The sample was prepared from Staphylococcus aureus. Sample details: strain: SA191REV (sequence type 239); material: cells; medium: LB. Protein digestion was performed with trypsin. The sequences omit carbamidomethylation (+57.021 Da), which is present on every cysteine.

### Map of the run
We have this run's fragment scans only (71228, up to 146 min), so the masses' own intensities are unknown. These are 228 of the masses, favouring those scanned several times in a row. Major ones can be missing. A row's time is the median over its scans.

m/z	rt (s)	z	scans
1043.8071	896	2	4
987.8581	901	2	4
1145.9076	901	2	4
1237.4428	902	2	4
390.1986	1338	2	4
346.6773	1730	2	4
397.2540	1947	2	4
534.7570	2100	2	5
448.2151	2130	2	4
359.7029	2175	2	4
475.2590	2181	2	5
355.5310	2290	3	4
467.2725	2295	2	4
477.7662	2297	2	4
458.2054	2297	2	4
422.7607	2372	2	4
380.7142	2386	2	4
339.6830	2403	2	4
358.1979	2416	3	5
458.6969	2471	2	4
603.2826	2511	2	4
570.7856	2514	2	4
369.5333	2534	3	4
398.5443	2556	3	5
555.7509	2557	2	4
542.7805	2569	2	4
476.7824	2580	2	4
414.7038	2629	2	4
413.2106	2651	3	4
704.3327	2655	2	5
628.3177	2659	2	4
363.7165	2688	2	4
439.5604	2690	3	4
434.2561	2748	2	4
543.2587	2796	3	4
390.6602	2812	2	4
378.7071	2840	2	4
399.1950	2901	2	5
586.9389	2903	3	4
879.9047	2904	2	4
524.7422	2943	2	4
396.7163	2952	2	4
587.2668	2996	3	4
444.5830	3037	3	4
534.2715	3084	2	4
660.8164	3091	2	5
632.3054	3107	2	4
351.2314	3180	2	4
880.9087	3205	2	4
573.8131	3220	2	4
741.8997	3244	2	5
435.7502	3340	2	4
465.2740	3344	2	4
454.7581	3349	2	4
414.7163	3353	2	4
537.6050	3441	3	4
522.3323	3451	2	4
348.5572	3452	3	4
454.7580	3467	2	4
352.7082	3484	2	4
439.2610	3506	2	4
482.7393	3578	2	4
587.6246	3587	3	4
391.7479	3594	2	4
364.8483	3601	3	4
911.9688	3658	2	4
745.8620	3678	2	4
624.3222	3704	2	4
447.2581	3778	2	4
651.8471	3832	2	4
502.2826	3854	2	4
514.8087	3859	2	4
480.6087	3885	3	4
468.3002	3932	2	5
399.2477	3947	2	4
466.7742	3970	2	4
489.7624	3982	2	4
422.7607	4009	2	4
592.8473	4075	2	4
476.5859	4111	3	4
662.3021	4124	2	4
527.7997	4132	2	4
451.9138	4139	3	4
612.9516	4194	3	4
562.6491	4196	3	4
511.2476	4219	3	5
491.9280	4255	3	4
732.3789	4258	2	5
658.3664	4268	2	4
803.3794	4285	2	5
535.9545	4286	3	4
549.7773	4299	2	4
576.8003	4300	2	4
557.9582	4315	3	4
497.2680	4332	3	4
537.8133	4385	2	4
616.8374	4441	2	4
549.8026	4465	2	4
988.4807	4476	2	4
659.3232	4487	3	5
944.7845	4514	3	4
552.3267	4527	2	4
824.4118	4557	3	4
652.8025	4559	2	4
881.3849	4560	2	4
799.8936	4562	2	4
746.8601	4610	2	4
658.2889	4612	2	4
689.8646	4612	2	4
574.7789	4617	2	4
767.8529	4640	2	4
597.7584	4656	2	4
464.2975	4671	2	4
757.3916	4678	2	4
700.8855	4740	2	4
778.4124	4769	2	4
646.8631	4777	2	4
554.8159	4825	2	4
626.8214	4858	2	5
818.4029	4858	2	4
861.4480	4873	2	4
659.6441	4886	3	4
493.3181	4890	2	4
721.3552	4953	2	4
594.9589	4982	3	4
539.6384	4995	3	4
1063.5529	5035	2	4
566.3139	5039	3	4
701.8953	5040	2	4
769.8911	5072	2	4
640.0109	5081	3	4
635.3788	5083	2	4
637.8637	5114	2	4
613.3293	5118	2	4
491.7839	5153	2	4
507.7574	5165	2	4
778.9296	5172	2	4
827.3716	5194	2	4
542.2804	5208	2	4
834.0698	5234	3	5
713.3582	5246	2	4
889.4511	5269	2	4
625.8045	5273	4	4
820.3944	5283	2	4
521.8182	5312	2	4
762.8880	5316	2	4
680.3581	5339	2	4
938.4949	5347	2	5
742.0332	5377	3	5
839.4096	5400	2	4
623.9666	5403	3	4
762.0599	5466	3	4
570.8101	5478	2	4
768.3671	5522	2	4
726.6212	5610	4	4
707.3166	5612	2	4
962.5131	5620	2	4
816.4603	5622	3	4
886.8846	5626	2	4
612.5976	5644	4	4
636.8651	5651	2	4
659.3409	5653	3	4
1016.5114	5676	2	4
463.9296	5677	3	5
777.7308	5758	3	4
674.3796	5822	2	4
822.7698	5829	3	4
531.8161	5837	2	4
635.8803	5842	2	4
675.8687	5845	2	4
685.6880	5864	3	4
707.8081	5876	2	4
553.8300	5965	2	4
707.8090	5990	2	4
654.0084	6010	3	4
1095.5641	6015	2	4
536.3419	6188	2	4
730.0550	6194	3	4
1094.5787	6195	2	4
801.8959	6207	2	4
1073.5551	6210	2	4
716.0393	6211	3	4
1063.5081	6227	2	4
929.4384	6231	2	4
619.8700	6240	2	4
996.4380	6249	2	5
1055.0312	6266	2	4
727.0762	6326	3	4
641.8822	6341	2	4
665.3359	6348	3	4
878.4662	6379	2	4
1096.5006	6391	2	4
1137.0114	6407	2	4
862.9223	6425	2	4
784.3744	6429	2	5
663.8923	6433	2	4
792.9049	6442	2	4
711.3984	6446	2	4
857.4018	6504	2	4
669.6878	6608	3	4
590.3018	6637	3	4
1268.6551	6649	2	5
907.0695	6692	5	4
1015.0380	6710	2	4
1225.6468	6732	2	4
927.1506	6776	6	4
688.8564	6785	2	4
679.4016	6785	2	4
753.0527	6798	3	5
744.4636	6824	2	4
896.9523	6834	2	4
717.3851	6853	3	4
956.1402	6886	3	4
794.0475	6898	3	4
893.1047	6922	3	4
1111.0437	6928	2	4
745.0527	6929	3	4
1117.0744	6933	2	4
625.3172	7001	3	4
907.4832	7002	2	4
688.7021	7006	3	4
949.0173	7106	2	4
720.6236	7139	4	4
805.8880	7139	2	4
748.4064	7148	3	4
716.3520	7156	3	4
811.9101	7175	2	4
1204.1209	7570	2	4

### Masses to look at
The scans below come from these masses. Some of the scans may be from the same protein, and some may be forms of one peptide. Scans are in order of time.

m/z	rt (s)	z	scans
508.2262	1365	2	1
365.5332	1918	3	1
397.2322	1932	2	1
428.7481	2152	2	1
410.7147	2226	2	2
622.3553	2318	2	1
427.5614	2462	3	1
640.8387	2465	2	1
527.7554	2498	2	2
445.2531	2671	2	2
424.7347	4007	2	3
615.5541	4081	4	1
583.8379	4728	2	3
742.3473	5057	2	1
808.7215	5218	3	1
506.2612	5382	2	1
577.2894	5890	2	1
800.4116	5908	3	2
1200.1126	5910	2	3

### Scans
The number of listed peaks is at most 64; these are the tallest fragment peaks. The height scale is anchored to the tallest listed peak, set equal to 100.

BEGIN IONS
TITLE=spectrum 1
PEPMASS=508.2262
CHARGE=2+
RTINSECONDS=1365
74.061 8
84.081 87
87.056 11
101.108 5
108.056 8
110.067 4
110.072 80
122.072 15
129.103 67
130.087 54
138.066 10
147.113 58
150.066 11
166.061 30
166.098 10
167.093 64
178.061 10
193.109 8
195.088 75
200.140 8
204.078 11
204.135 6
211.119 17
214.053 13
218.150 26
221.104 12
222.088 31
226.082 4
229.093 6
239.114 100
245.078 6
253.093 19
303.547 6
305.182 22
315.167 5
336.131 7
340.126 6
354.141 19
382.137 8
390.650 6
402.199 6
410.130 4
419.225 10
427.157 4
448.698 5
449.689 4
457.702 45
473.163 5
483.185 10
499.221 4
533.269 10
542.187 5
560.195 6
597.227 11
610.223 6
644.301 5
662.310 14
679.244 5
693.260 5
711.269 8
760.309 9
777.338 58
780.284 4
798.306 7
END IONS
Peptide: THDENNSAK
Chance of being right: 0.99
Source protein: Small ribosomal subunit protein uS17 (rpsQ, Q99S30)
What each peak is:
74.061 a1
84.081 immonium K-NH3
87.056 immonium N
101.108 immonium K
110.072 immonium H
129.103 y1-H2O
130.087 y1-NH3
147.113 y1
200.140 y2-H2O
211.119 a2
218.150 y2
221.104 b2-H2O
229.093 NN internal
239.114 b2
245.078 DE internal
253.093 HD internal
305.182 y3
336.131 b3-H2O
354.141 b3
382.137 HDE internal
390.650 b7-H2O++
402.199 y4-NH3
419.225 y4
448.698 y8-H2O++
457.702 y8++
473.163 DENN internal
483.185 b4
499.221 parent-H2O++
533.269 y5
597.227 b5
644.301 y6-H2O
662.310 y6
693.260 b6-H2O
711.269 b6
760.309 y7-NH3
777.338 y7
780.284 b7-H2O
798.306 b7

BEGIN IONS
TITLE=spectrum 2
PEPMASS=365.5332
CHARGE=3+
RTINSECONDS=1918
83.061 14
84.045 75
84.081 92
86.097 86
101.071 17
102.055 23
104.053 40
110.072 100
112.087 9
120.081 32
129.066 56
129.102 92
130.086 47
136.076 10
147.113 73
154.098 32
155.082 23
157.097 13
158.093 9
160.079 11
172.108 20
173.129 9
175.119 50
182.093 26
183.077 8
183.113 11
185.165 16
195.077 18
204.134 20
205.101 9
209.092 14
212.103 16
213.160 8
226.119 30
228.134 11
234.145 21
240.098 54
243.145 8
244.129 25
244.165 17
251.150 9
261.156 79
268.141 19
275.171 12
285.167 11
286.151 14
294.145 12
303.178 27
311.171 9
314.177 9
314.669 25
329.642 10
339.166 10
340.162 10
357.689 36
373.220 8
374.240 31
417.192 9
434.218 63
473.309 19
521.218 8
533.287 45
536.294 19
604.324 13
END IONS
Peptide: QRPPGHFAGK
Chance of being right: 0.85
Source protein: UDP-N-acetylenolpyruvoylglucosamine reductase (murB, P61431)
What each peak is:
84.045 immonium Q-NH3
84.081 immonium K-NH3
101.071 a1
110.072 immonium H
112.087 immonium R-NH3
120.081 immonium F
129.102 y1-H2O
130.086 y1-NH3
147.113 y1
204.134 y2
268.141 b2-NH3
275.171 y3
285.167 b2
536.294 b5

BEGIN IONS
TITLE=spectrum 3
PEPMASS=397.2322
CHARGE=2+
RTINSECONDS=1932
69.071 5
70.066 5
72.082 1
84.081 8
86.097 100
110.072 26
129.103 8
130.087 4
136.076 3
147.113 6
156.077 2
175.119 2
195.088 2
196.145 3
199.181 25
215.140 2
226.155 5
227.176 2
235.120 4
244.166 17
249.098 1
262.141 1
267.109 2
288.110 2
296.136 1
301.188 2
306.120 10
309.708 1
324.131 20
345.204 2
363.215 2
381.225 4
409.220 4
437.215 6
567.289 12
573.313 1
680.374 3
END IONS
Peptide: IIGEHPK
Chance of being right: 0.99
Source protein: UDP-N-acetylenolpyruvoylglucosamine reductase (murB, P61431)
What each peak is:
70.066 immonium P
84.081 immonium K-NH3
86.097 immonium L/I
110.072 immonium H
129.103 y1-H2O
130.087 y1-NH3
147.113 y1
199.181 a2
226.155 y2-H2O
227.176 b2
235.120 HP internal
244.166 y2
249.098 EH-H2O internal
267.109 EH internal
306.120 GEH-H2O internal
324.131 GEH internal
363.215 y3-H2O
381.225 y3
437.215 IGEH internal
567.289 y5
680.374 y6

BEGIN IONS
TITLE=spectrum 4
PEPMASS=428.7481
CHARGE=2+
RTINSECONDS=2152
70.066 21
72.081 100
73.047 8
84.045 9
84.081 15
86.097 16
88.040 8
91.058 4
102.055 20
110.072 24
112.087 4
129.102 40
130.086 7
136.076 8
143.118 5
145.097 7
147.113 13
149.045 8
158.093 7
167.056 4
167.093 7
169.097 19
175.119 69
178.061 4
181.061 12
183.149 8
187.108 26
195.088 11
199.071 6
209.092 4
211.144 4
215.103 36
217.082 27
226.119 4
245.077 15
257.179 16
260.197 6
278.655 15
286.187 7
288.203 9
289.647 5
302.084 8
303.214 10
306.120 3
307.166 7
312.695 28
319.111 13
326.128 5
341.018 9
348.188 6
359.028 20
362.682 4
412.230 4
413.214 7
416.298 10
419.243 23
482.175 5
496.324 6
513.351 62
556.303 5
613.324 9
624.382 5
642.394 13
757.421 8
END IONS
Peptide: VDEPLKR
Chance of being right: 0.99
Source protein: UDP-N-acetylenolpyruvoylglucosamine reductase (murB, P61431)
What each peak is:
70.066 immonium P
72.081 immonium V
84.045 immonium E-H2O
84.081 immonium K-NH3
86.097 immonium L/I
88.040 immonium D
102.055 immonium E
112.087 immonium R-NH3
158.093 y1-NH3
175.119 y1
183.149 PL-CO internal
187.108 a2
211.144 PL internal
215.103 b2
217.082 DE-CO internal
245.077 DE internal
257.179 y4++
286.187 y2-NH3
303.214 y2
312.695 y5-H2O++
416.298 y3
496.324 y4-NH3
513.351 y4
624.382 y5-H2O
642.394 y5
757.421 y6

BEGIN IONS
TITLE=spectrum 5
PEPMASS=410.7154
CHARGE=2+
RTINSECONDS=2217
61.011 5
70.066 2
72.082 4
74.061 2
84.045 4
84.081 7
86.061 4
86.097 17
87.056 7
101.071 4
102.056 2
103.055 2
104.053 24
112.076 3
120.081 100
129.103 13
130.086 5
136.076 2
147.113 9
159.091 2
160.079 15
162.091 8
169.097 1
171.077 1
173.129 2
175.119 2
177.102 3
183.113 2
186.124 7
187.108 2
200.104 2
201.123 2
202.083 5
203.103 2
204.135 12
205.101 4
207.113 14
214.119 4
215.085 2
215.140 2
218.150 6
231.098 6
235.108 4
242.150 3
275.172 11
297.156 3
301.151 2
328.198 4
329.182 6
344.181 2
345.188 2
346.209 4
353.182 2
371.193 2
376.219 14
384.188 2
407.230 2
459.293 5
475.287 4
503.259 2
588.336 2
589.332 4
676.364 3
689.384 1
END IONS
Peptide: MTEIQAK
Chance of being right: 0.99
Source protein: UDP-N-acetylenolpyruvoylglucosamine reductase (murB, P61431)
What each peak is:
74.061 immonium T
84.045 immonium E-H2O
84.081 immonium K-NH3
86.097 immonium L/I
101.071 immonium Q
102.056 immonium E
104.053 immonium M
129.103 y1-H2O
130.086 y1-NH3
147.113 y1
201.123 y2-NH3
205.101 a2
215.085 b2-H2O
218.150 y2
328.198 y3-H2O
329.182 y3-NH3
344.181 TEI internal
346.209 y3
353.182 EIQ-H2O internal
371.193 EIQ internal
459.293 y4
588.336 y5
689.384 y6

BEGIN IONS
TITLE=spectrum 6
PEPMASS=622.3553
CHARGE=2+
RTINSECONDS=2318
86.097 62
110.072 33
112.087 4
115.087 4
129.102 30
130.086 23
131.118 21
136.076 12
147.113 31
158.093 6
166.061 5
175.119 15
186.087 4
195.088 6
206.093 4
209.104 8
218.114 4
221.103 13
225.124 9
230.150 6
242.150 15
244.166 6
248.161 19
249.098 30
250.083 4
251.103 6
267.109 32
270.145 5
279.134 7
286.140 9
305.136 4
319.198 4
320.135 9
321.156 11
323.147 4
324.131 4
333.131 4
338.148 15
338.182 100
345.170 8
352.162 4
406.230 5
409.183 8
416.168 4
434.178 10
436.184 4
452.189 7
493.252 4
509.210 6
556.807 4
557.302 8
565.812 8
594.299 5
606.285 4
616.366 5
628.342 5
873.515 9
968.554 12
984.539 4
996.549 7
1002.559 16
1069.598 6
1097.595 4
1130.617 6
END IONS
Peptide: IQETRPLSATK
Chance of being right: 0.99
Source protein: Small ribosomal subunit protein uS17 (rpsQ, Q99S30)
What each peak is:
86.097 immonium L/I
112.087 immonium R-NH3
129.102 y1-H2O
130.086 y1-NH3
147.113 y1
225.124 b2-NH3
230.150 y2-H2O
242.150 b2
248.161 y2
319.198 y3
406.230 y4
556.807 y10-H2O++
557.302 y10-NH3++
565.812 y10++
616.366 y6
628.342 b5
873.515 y8
968.554 a9
984.539 y9-H2O
996.549 b9
1002.559 y9
1069.598 a10
1097.595 b10
1130.617 y10

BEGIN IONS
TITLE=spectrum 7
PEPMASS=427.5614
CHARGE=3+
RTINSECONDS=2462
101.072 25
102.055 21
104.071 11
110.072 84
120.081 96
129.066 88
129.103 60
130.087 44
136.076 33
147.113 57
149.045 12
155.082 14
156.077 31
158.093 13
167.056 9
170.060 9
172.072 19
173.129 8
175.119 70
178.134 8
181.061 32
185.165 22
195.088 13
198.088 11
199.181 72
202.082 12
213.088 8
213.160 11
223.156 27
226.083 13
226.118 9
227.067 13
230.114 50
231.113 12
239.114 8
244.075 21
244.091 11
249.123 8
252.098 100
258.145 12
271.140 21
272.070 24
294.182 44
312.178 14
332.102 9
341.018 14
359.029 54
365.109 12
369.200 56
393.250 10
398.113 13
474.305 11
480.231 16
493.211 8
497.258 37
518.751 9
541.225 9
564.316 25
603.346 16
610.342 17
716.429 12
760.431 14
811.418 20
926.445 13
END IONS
Peptide: LIQDSNLQGHR
Chance of being right: 0.99
Source protein: UDP-N-acetylenolpyruvoylglucosamine reductase (murB, P61431)
What each peak is:
101.072 immonium Q
110.072 immonium H
158.093 y1-NH3
175.119 y1
199.181 a2
312.178 y2
369.200 y3
480.231 y4-NH3
497.258 y4
518.751 y9-H2O++
610.342 y5
811.418 y7
926.445 y8

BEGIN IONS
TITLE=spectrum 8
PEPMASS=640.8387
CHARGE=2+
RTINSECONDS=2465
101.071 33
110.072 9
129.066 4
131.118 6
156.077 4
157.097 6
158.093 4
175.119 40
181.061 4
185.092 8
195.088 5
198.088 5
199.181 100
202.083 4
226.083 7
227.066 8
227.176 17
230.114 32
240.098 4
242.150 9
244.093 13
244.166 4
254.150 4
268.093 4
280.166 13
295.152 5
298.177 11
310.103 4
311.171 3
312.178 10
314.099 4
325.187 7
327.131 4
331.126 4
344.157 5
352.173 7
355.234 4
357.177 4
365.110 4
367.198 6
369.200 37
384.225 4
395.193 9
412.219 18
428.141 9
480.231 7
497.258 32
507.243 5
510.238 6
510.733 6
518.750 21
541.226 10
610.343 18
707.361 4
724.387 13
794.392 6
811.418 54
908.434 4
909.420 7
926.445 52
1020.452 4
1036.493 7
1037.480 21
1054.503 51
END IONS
Same neutral mass as scan 7, at another charge and at about the same time. Shared peaks include that scan's y1, y2, y3, y4, y5, y7 and y8.
Peptide: LIQDSNLQGHR
Chance of being right: 0.99
Source protein: UDP-N-acetylenolpyruvoylglucosamine reductase (murB, P61431)
What each peak is:
101.071 immonium Q
110.072 immonium H
158.093 y1-NH3
175.119 y1
195.088 GH internal
199.181 a2
202.083 SN internal
227.176 b2
242.150 IQ internal
244.093 QD internal
295.152 y2-NH3
312.178 y2
331.126 QDS internal
352.173 y3-NH3
355.234 b3
357.177 IQD internal
369.200 y3
480.231 y4-NH3
497.258 y4
518.750 y9-H2O++
610.343 y5
707.361 y6-NH3
724.387 y6
794.392 y7-NH3
811.418 y7
908.434 y8-H2O
909.420 y8-NH3
926.445 y8
1036.493 y9-H2O
1037.480 y9-NH3
1054.503 y9

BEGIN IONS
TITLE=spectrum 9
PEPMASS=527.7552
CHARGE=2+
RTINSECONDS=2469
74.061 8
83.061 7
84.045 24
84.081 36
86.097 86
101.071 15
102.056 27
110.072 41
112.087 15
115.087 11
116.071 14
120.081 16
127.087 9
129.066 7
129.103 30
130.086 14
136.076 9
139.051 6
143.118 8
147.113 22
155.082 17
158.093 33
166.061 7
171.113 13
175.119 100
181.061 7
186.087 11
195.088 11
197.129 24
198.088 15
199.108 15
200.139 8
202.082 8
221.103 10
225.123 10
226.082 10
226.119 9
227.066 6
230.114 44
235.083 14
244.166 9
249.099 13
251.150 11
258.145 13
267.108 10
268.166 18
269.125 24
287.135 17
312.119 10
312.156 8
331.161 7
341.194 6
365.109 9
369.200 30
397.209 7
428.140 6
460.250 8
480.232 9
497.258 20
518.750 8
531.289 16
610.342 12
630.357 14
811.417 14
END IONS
Relative to scan 7, this peptide measures about 226.17 Da lighter. Shared peaks include that scan's y1, y3, y4, y5 and y7.
Peptide: QDSNLQGHR
Chance of being right: 0.99
Source protein: UDP-N-acetylenolpyruvoylglucosamine reductase (murB, P61431)
What each peak is:
84.045 immonium Q-NH3
86.097 immonium L/I
101.071 a1
110.072 immonium H
112.087 immonium R-NH3
158.093 y1-NH3
175.119 y1
226.082 b2-H2O
227.066 b2-NH3
369.200 y3
397.209 y7-H2O++
428.140 b4-NH3
480.232 y4-NH3
497.258 y4
518.750 parent-H2O++
610.342 y5
811.417 y7

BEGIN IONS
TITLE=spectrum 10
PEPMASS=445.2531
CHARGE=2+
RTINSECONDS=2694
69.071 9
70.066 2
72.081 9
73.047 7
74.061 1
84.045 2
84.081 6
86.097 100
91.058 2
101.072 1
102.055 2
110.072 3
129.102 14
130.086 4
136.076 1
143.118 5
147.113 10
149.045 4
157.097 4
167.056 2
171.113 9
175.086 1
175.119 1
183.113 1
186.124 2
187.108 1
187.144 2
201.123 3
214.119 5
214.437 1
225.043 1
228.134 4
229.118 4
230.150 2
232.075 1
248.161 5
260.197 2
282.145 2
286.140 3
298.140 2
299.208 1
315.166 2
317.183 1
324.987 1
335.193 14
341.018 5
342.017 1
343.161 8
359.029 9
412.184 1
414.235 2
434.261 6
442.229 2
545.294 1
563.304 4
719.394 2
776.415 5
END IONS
Peptide: IGGVEVSTK
Chance of being right: 0.99
Source protein: UDP-N-acetylenolpyruvoylglucosamine reductase (murB, P61431)
What each peak is:
72.081 immonium V
74.061 immonium T
84.045 immonium E-H2O
84.081 immonium K-NH3
86.097 immonium L/I
102.055 immonium E
129.102 y1-H2O
130.086 y1-NH3
143.118 a2
147.113 y1
157.097 GV internal
171.113 b2
187.108 VS internal
201.123 VE-CO internal
214.119 GGV internal
228.134 b3
229.118 VE internal
230.150 y2-H2O
248.161 y2
286.140 GVE internal
317.183 y3-H2O
335.193 y3
343.161 GGVE internal
434.261 y4
545.294 y5-H2O
563.304 y5
719.394 y7
776.415 y8

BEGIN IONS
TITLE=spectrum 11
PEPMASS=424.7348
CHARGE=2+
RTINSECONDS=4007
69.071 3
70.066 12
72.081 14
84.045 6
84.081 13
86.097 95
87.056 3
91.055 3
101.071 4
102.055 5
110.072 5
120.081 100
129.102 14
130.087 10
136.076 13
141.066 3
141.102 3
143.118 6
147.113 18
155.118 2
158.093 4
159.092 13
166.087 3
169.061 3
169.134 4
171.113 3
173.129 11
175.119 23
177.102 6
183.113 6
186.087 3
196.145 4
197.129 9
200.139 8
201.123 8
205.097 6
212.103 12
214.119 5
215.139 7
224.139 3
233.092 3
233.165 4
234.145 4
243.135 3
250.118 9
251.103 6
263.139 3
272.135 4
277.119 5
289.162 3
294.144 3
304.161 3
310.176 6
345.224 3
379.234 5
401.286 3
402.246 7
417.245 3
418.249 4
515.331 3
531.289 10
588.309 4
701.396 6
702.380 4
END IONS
Peptide: FGIELNR
Chance of being right: 0.99
Source protein: UDP-N-acetylenolpyruvoylglucosamine reductase (murB, P61431)
What each peak is:
84.045 immonium E-H2O
86.097 immonium L/I
87.056 immonium N
102.055 immonium E
120.081 immonium F
143.118 GI-CO internal
158.093 y1-NH3
171.113 GI internal
175.119 y1
177.102 a2
205.097 b2
215.139 IE-CO internal
243.135 IE internal
272.135 y2-NH3
289.162 y2
402.246 y3
531.289 y4
701.396 y6

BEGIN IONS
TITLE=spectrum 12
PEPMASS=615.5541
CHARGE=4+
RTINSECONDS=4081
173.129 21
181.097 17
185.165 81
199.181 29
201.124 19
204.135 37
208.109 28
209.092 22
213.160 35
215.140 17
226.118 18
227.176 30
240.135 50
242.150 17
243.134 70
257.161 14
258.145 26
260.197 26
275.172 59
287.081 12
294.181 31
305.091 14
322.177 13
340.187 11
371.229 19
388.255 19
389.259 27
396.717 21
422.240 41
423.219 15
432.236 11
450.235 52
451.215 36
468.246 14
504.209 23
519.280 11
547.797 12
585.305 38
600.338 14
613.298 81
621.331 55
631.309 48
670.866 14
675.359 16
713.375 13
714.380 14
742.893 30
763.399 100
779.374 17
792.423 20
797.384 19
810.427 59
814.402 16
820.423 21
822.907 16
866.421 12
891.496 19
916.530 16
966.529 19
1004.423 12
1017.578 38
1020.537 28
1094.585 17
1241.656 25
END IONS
Peptide: QPLEYPSCGSVFQRPPGHFAGK
Chance of being right: 0.99
Source protein: UDP-N-acetylenolpyruvoylglucosamine reductase (murB, P61431)
What each peak is:
204.135 y2
208.109 b2-H2O
209.092 b2-NH3
215.140 LE-CO internal
226.118 b2
243.134 LE internal
257.161 y3-H2O
258.145 y3-NH3
275.172 y3
287.081 SCG-H2O internal
305.091 SCG internal
322.177 b3-NH3
340.187 PLE internal
422.240 y4
432.236 FQR internal
450.235 b4-H2O
451.215 b4-NH3
468.246 b4
547.797 y10++
613.298 b5-H2O
621.331 y11++
631.309 b5
670.866 y12++
713.375 y7
714.380 y13++
742.893 y14++
797.384 b7-H2O
810.427 y8
814.402 y15-NH3++
822.907 y15++
866.421 y16++
966.529 y9
1094.585 y10
1241.656 y11

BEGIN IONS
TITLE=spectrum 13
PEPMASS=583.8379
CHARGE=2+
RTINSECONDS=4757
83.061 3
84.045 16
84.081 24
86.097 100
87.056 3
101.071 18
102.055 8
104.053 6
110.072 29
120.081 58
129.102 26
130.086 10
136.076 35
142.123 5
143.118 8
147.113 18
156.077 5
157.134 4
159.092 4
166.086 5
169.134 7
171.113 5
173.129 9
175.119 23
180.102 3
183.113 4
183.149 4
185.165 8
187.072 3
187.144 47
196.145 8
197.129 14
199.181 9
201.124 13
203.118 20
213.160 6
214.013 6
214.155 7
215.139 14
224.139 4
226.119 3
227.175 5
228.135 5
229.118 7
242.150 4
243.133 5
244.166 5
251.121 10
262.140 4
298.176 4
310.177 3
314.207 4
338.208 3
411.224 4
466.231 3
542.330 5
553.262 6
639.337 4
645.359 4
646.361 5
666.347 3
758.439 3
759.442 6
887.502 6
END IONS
Peptide: TITVLVETYK
Chance of being right: 0.99
Source protein: Small ribosomal subunit protein uS17 (rpsQ, Q99S30)
What each peak is:
84.045 immonium E-H2O
84.081 immonium K-NH3
86.097 immonium L/I
102.055 immonium E
129.102 y1-H2O
130.086 y1-NH3
136.076 immonium Y
147.113 y1
187.144 a2
197.129 b2-H2O
215.139 b2
298.176 b3-H2O
310.177 y2
314.207 ITV internal
411.224 y3
639.337 y5

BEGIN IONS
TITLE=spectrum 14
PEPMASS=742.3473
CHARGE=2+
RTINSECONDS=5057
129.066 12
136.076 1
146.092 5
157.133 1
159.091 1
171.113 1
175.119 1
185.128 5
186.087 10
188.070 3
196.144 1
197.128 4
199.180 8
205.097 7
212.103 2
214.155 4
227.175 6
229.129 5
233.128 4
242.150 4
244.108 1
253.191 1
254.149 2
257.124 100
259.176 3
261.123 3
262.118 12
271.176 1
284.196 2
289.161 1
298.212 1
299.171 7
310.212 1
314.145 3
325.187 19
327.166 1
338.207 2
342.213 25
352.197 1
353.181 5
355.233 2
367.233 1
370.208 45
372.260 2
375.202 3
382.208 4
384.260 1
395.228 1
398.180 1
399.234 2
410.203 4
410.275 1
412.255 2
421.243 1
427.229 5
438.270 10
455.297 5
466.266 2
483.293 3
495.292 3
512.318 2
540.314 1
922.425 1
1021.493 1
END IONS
Peptide: unknown

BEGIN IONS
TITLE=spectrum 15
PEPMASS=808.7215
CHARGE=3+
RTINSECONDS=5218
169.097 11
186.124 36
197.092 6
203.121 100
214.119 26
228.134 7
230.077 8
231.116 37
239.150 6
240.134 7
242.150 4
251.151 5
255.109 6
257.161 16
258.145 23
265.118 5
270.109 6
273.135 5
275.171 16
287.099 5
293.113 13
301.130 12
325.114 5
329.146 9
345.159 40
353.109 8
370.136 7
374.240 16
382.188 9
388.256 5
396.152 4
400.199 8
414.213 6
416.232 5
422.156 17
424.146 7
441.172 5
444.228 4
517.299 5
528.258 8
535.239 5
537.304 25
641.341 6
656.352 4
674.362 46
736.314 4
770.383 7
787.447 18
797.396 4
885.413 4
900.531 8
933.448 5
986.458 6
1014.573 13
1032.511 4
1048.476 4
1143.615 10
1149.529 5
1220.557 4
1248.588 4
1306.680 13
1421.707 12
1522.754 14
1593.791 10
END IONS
Peptide: MVNVDNGTATDYENLIHYVQK
Chance of being right: 0.99
Source protein: UDP-N-acetylenolpyruvoylglucosamine reductase (murB, P61431)
What each peak is:
186.124 VN-CO internal
203.121 a2
214.119 VN internal
228.134 NL internal
230.077 DN internal
231.116 b2
251.151 IH internal
257.161 y2-H2O
258.145 y2-NH3
265.118 YE-CO internal
273.135 HY-CO internal
275.171 y2
287.099 DNG internal
293.113 YE internal
301.130 HY internal
329.146 NVD internal
345.159 b3
374.240 y3
400.199 HYV internal
414.213 IHY internal
416.232 a4
444.228 b4
528.258 HYVQ internal
537.304 y4
674.362 y5
787.447 y6
797.396 y13++
900.531 y7
933.448 y16++
1014.573 y8
1143.615 y9
1306.680 y10
1421.707 y11
1522.754 y12
1593.791 y13

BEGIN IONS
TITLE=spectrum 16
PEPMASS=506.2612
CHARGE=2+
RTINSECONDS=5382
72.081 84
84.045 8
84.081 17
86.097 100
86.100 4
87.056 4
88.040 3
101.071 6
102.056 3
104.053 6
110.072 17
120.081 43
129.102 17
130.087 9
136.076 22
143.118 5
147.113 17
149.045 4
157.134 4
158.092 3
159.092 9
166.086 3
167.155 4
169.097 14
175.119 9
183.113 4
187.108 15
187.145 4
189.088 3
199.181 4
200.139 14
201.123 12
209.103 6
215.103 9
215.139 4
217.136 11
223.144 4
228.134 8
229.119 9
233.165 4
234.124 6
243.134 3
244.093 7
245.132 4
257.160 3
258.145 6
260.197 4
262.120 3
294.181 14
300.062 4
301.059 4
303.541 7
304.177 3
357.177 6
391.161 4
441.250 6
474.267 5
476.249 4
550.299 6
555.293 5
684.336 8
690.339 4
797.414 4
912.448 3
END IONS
Peptide: VDIENFFK
Chance of being right: 0.99
Source protein: Conserved domain protein, putative (EQ90_01095, A0A0D3QA44)
What each peak is:
72.081 immonium V
84.045 immonium E-H2O
84.081 immonium K-NH3
86.097 immonium L/I
87.056 immonium N
88.040 immonium D
102.056 immonium E
120.081 immonium F
129.102 y1-H2O
130.087 y1-NH3
147.113 y1
187.108 a2
201.123 DI-CO internal
215.103 b2
215.139 IE-CO internal
229.119 DI internal
234.124 NF-CO internal
243.134 IE internal
244.093 EN internal
262.120 NF internal
294.181 y2
357.177 IEN internal
391.161 ENF internal
441.250 y3
555.293 y4
684.336 y5
797.414 y6
912.448 y7

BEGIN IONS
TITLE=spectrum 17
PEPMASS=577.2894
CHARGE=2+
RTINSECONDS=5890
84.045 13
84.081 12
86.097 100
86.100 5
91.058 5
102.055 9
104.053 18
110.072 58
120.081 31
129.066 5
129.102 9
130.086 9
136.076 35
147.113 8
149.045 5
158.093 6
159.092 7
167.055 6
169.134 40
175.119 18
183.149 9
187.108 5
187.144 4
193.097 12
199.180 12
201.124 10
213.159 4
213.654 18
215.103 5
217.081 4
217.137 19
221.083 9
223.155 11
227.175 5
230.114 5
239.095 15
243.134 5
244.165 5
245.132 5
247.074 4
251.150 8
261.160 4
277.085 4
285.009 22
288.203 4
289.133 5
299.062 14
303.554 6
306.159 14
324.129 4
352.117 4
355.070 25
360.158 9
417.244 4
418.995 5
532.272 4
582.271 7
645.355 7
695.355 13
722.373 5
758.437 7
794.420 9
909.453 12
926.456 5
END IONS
Peptide: LMDVLFEMR
Chance of being right: 0.99
Source protein: Methyltransferase (GJH15_14155, A0A6A8FHR7)
What each peak is:
84.045 immonium E-H2O
86.097 immonium L/I
102.055 immonium E
104.053 immonium M
120.081 immonium F
158.093 y1-NH3
175.119 y1
217.137 a2
245.132 b2
289.133 y2-NH3
306.159 y2
360.158 b3
582.271 y4
695.355 y5
794.420 y6
909.453 y7

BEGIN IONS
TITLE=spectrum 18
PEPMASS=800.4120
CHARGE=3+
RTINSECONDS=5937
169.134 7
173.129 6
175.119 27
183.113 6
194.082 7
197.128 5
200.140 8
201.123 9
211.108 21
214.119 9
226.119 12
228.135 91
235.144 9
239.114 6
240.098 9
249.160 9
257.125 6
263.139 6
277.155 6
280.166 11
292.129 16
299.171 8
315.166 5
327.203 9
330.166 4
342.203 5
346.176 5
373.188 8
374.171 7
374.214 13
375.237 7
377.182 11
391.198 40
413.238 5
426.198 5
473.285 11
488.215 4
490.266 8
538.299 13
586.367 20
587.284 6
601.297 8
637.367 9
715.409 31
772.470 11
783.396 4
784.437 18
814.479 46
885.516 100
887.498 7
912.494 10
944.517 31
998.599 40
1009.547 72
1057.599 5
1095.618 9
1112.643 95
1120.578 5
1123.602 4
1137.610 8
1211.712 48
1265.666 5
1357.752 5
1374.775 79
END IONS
Peptide: YAYQNEIPVTYLGN[+0.9840]GSNIIIR
Chance of being right: 0.70
Source protein: UDP-N-acetylenolpyruvoylglucosamine reductase (murB, P61431), if the peptide is right
What each peak is:
175.119 y1
772.470 y7
887.498 y8
944.517 y9
1057.599 y10

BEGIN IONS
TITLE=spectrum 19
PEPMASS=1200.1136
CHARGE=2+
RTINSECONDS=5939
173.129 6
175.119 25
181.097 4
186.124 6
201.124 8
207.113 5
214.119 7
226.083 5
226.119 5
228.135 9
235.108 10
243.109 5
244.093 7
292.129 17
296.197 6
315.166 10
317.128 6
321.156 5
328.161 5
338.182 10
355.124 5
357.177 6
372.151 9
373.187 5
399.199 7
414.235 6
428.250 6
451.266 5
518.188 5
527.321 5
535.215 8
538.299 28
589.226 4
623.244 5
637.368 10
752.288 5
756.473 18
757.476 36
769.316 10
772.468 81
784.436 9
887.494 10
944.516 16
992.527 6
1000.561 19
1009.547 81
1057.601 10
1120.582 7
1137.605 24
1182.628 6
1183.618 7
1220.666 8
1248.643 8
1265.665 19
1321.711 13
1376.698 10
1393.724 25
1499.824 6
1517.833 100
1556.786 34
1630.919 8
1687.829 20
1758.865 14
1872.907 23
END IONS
Peptide: YAYQNEIPVTYLGN[+0.9840]GSNIIIR
Chance of being right: 0.99
Source protein: UDP-N-acetylenolpyruvoylglucosamine reductase (murB, P61431)
What each peak is:
175.119 y1
207.113 a2
235.108 b2
315.166 SNI internal
357.177 NEI internal
372.151 QNE internal
428.250 SNII internal
535.215 YQNE internal
623.244 b5-NH3
752.288 b6-NH3
769.316 b6
772.468 y7
887.494 y8
944.516 y9
992.527 y18-H2O++
1057.601 y10
1220.666 y11
1321.711 y12
1499.824 y14-H2O
1517.833 y14
1630.919 y15

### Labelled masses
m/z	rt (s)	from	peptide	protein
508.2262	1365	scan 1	THDENNSAK	rpsQ
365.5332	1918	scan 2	QRPPGHFAGK	murB
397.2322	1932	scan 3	IIGEHPK	murB
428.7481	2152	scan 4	VDEPLKR	murB
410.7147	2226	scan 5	MTEIQAK	murB
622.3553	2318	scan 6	IQETRPLSATK	rpsQ
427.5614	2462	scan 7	LIQDSNLQGHR	murB
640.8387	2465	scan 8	LIQDSNLQGHR	murB
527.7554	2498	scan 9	QDSNLQGHR	murB
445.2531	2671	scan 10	IGGVEVSTK	murB
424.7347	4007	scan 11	FGIELNR	murB
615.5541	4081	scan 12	QPLEYPSCGSVFQRPPGHFAGK	murB
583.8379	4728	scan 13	TITVLVETYK	rpsQ
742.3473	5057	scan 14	unknown	-
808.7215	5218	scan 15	MVNVDNGTATDYENLIHYVQK	murB
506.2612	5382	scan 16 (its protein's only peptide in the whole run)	VDIENFFK	Conserved domain protein, putative (A0A0D3QA44) (rests on one peptide)
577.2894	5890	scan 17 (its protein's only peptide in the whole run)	LMDVLFEMR	Methyltransferase (A0A6A8FHR7) (rests on one peptide)
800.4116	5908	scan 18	YAYQNEIPVTYLGN[+0.9840]GSNIIIR (uncertain)	murB, if the peptide is right
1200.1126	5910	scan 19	YAYQNEIPVTYLGN[+0.9840]GSNIIIR	murB

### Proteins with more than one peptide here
- Scans 1, 6 and 13: 3 peptides of Small ribosomal subunit protein uS17 (rpsQ, Q99S30). These scans cover residues 22-31, 48-56 and 63-73 of its 87 residues.
- Scans 2, 3, 4, 5, 7, 8, 9, 10, 11, 12, 15 and 19: 11 peptides of UDP-N-acetylenolpyruvoylglucosamine reductase (murB, P61431). These scans cover residues 21-27, 55-75, 199-205, 217-258, 263-283, 289-295 and 299-305 of its 307 residues. Scan 18 may belong here too.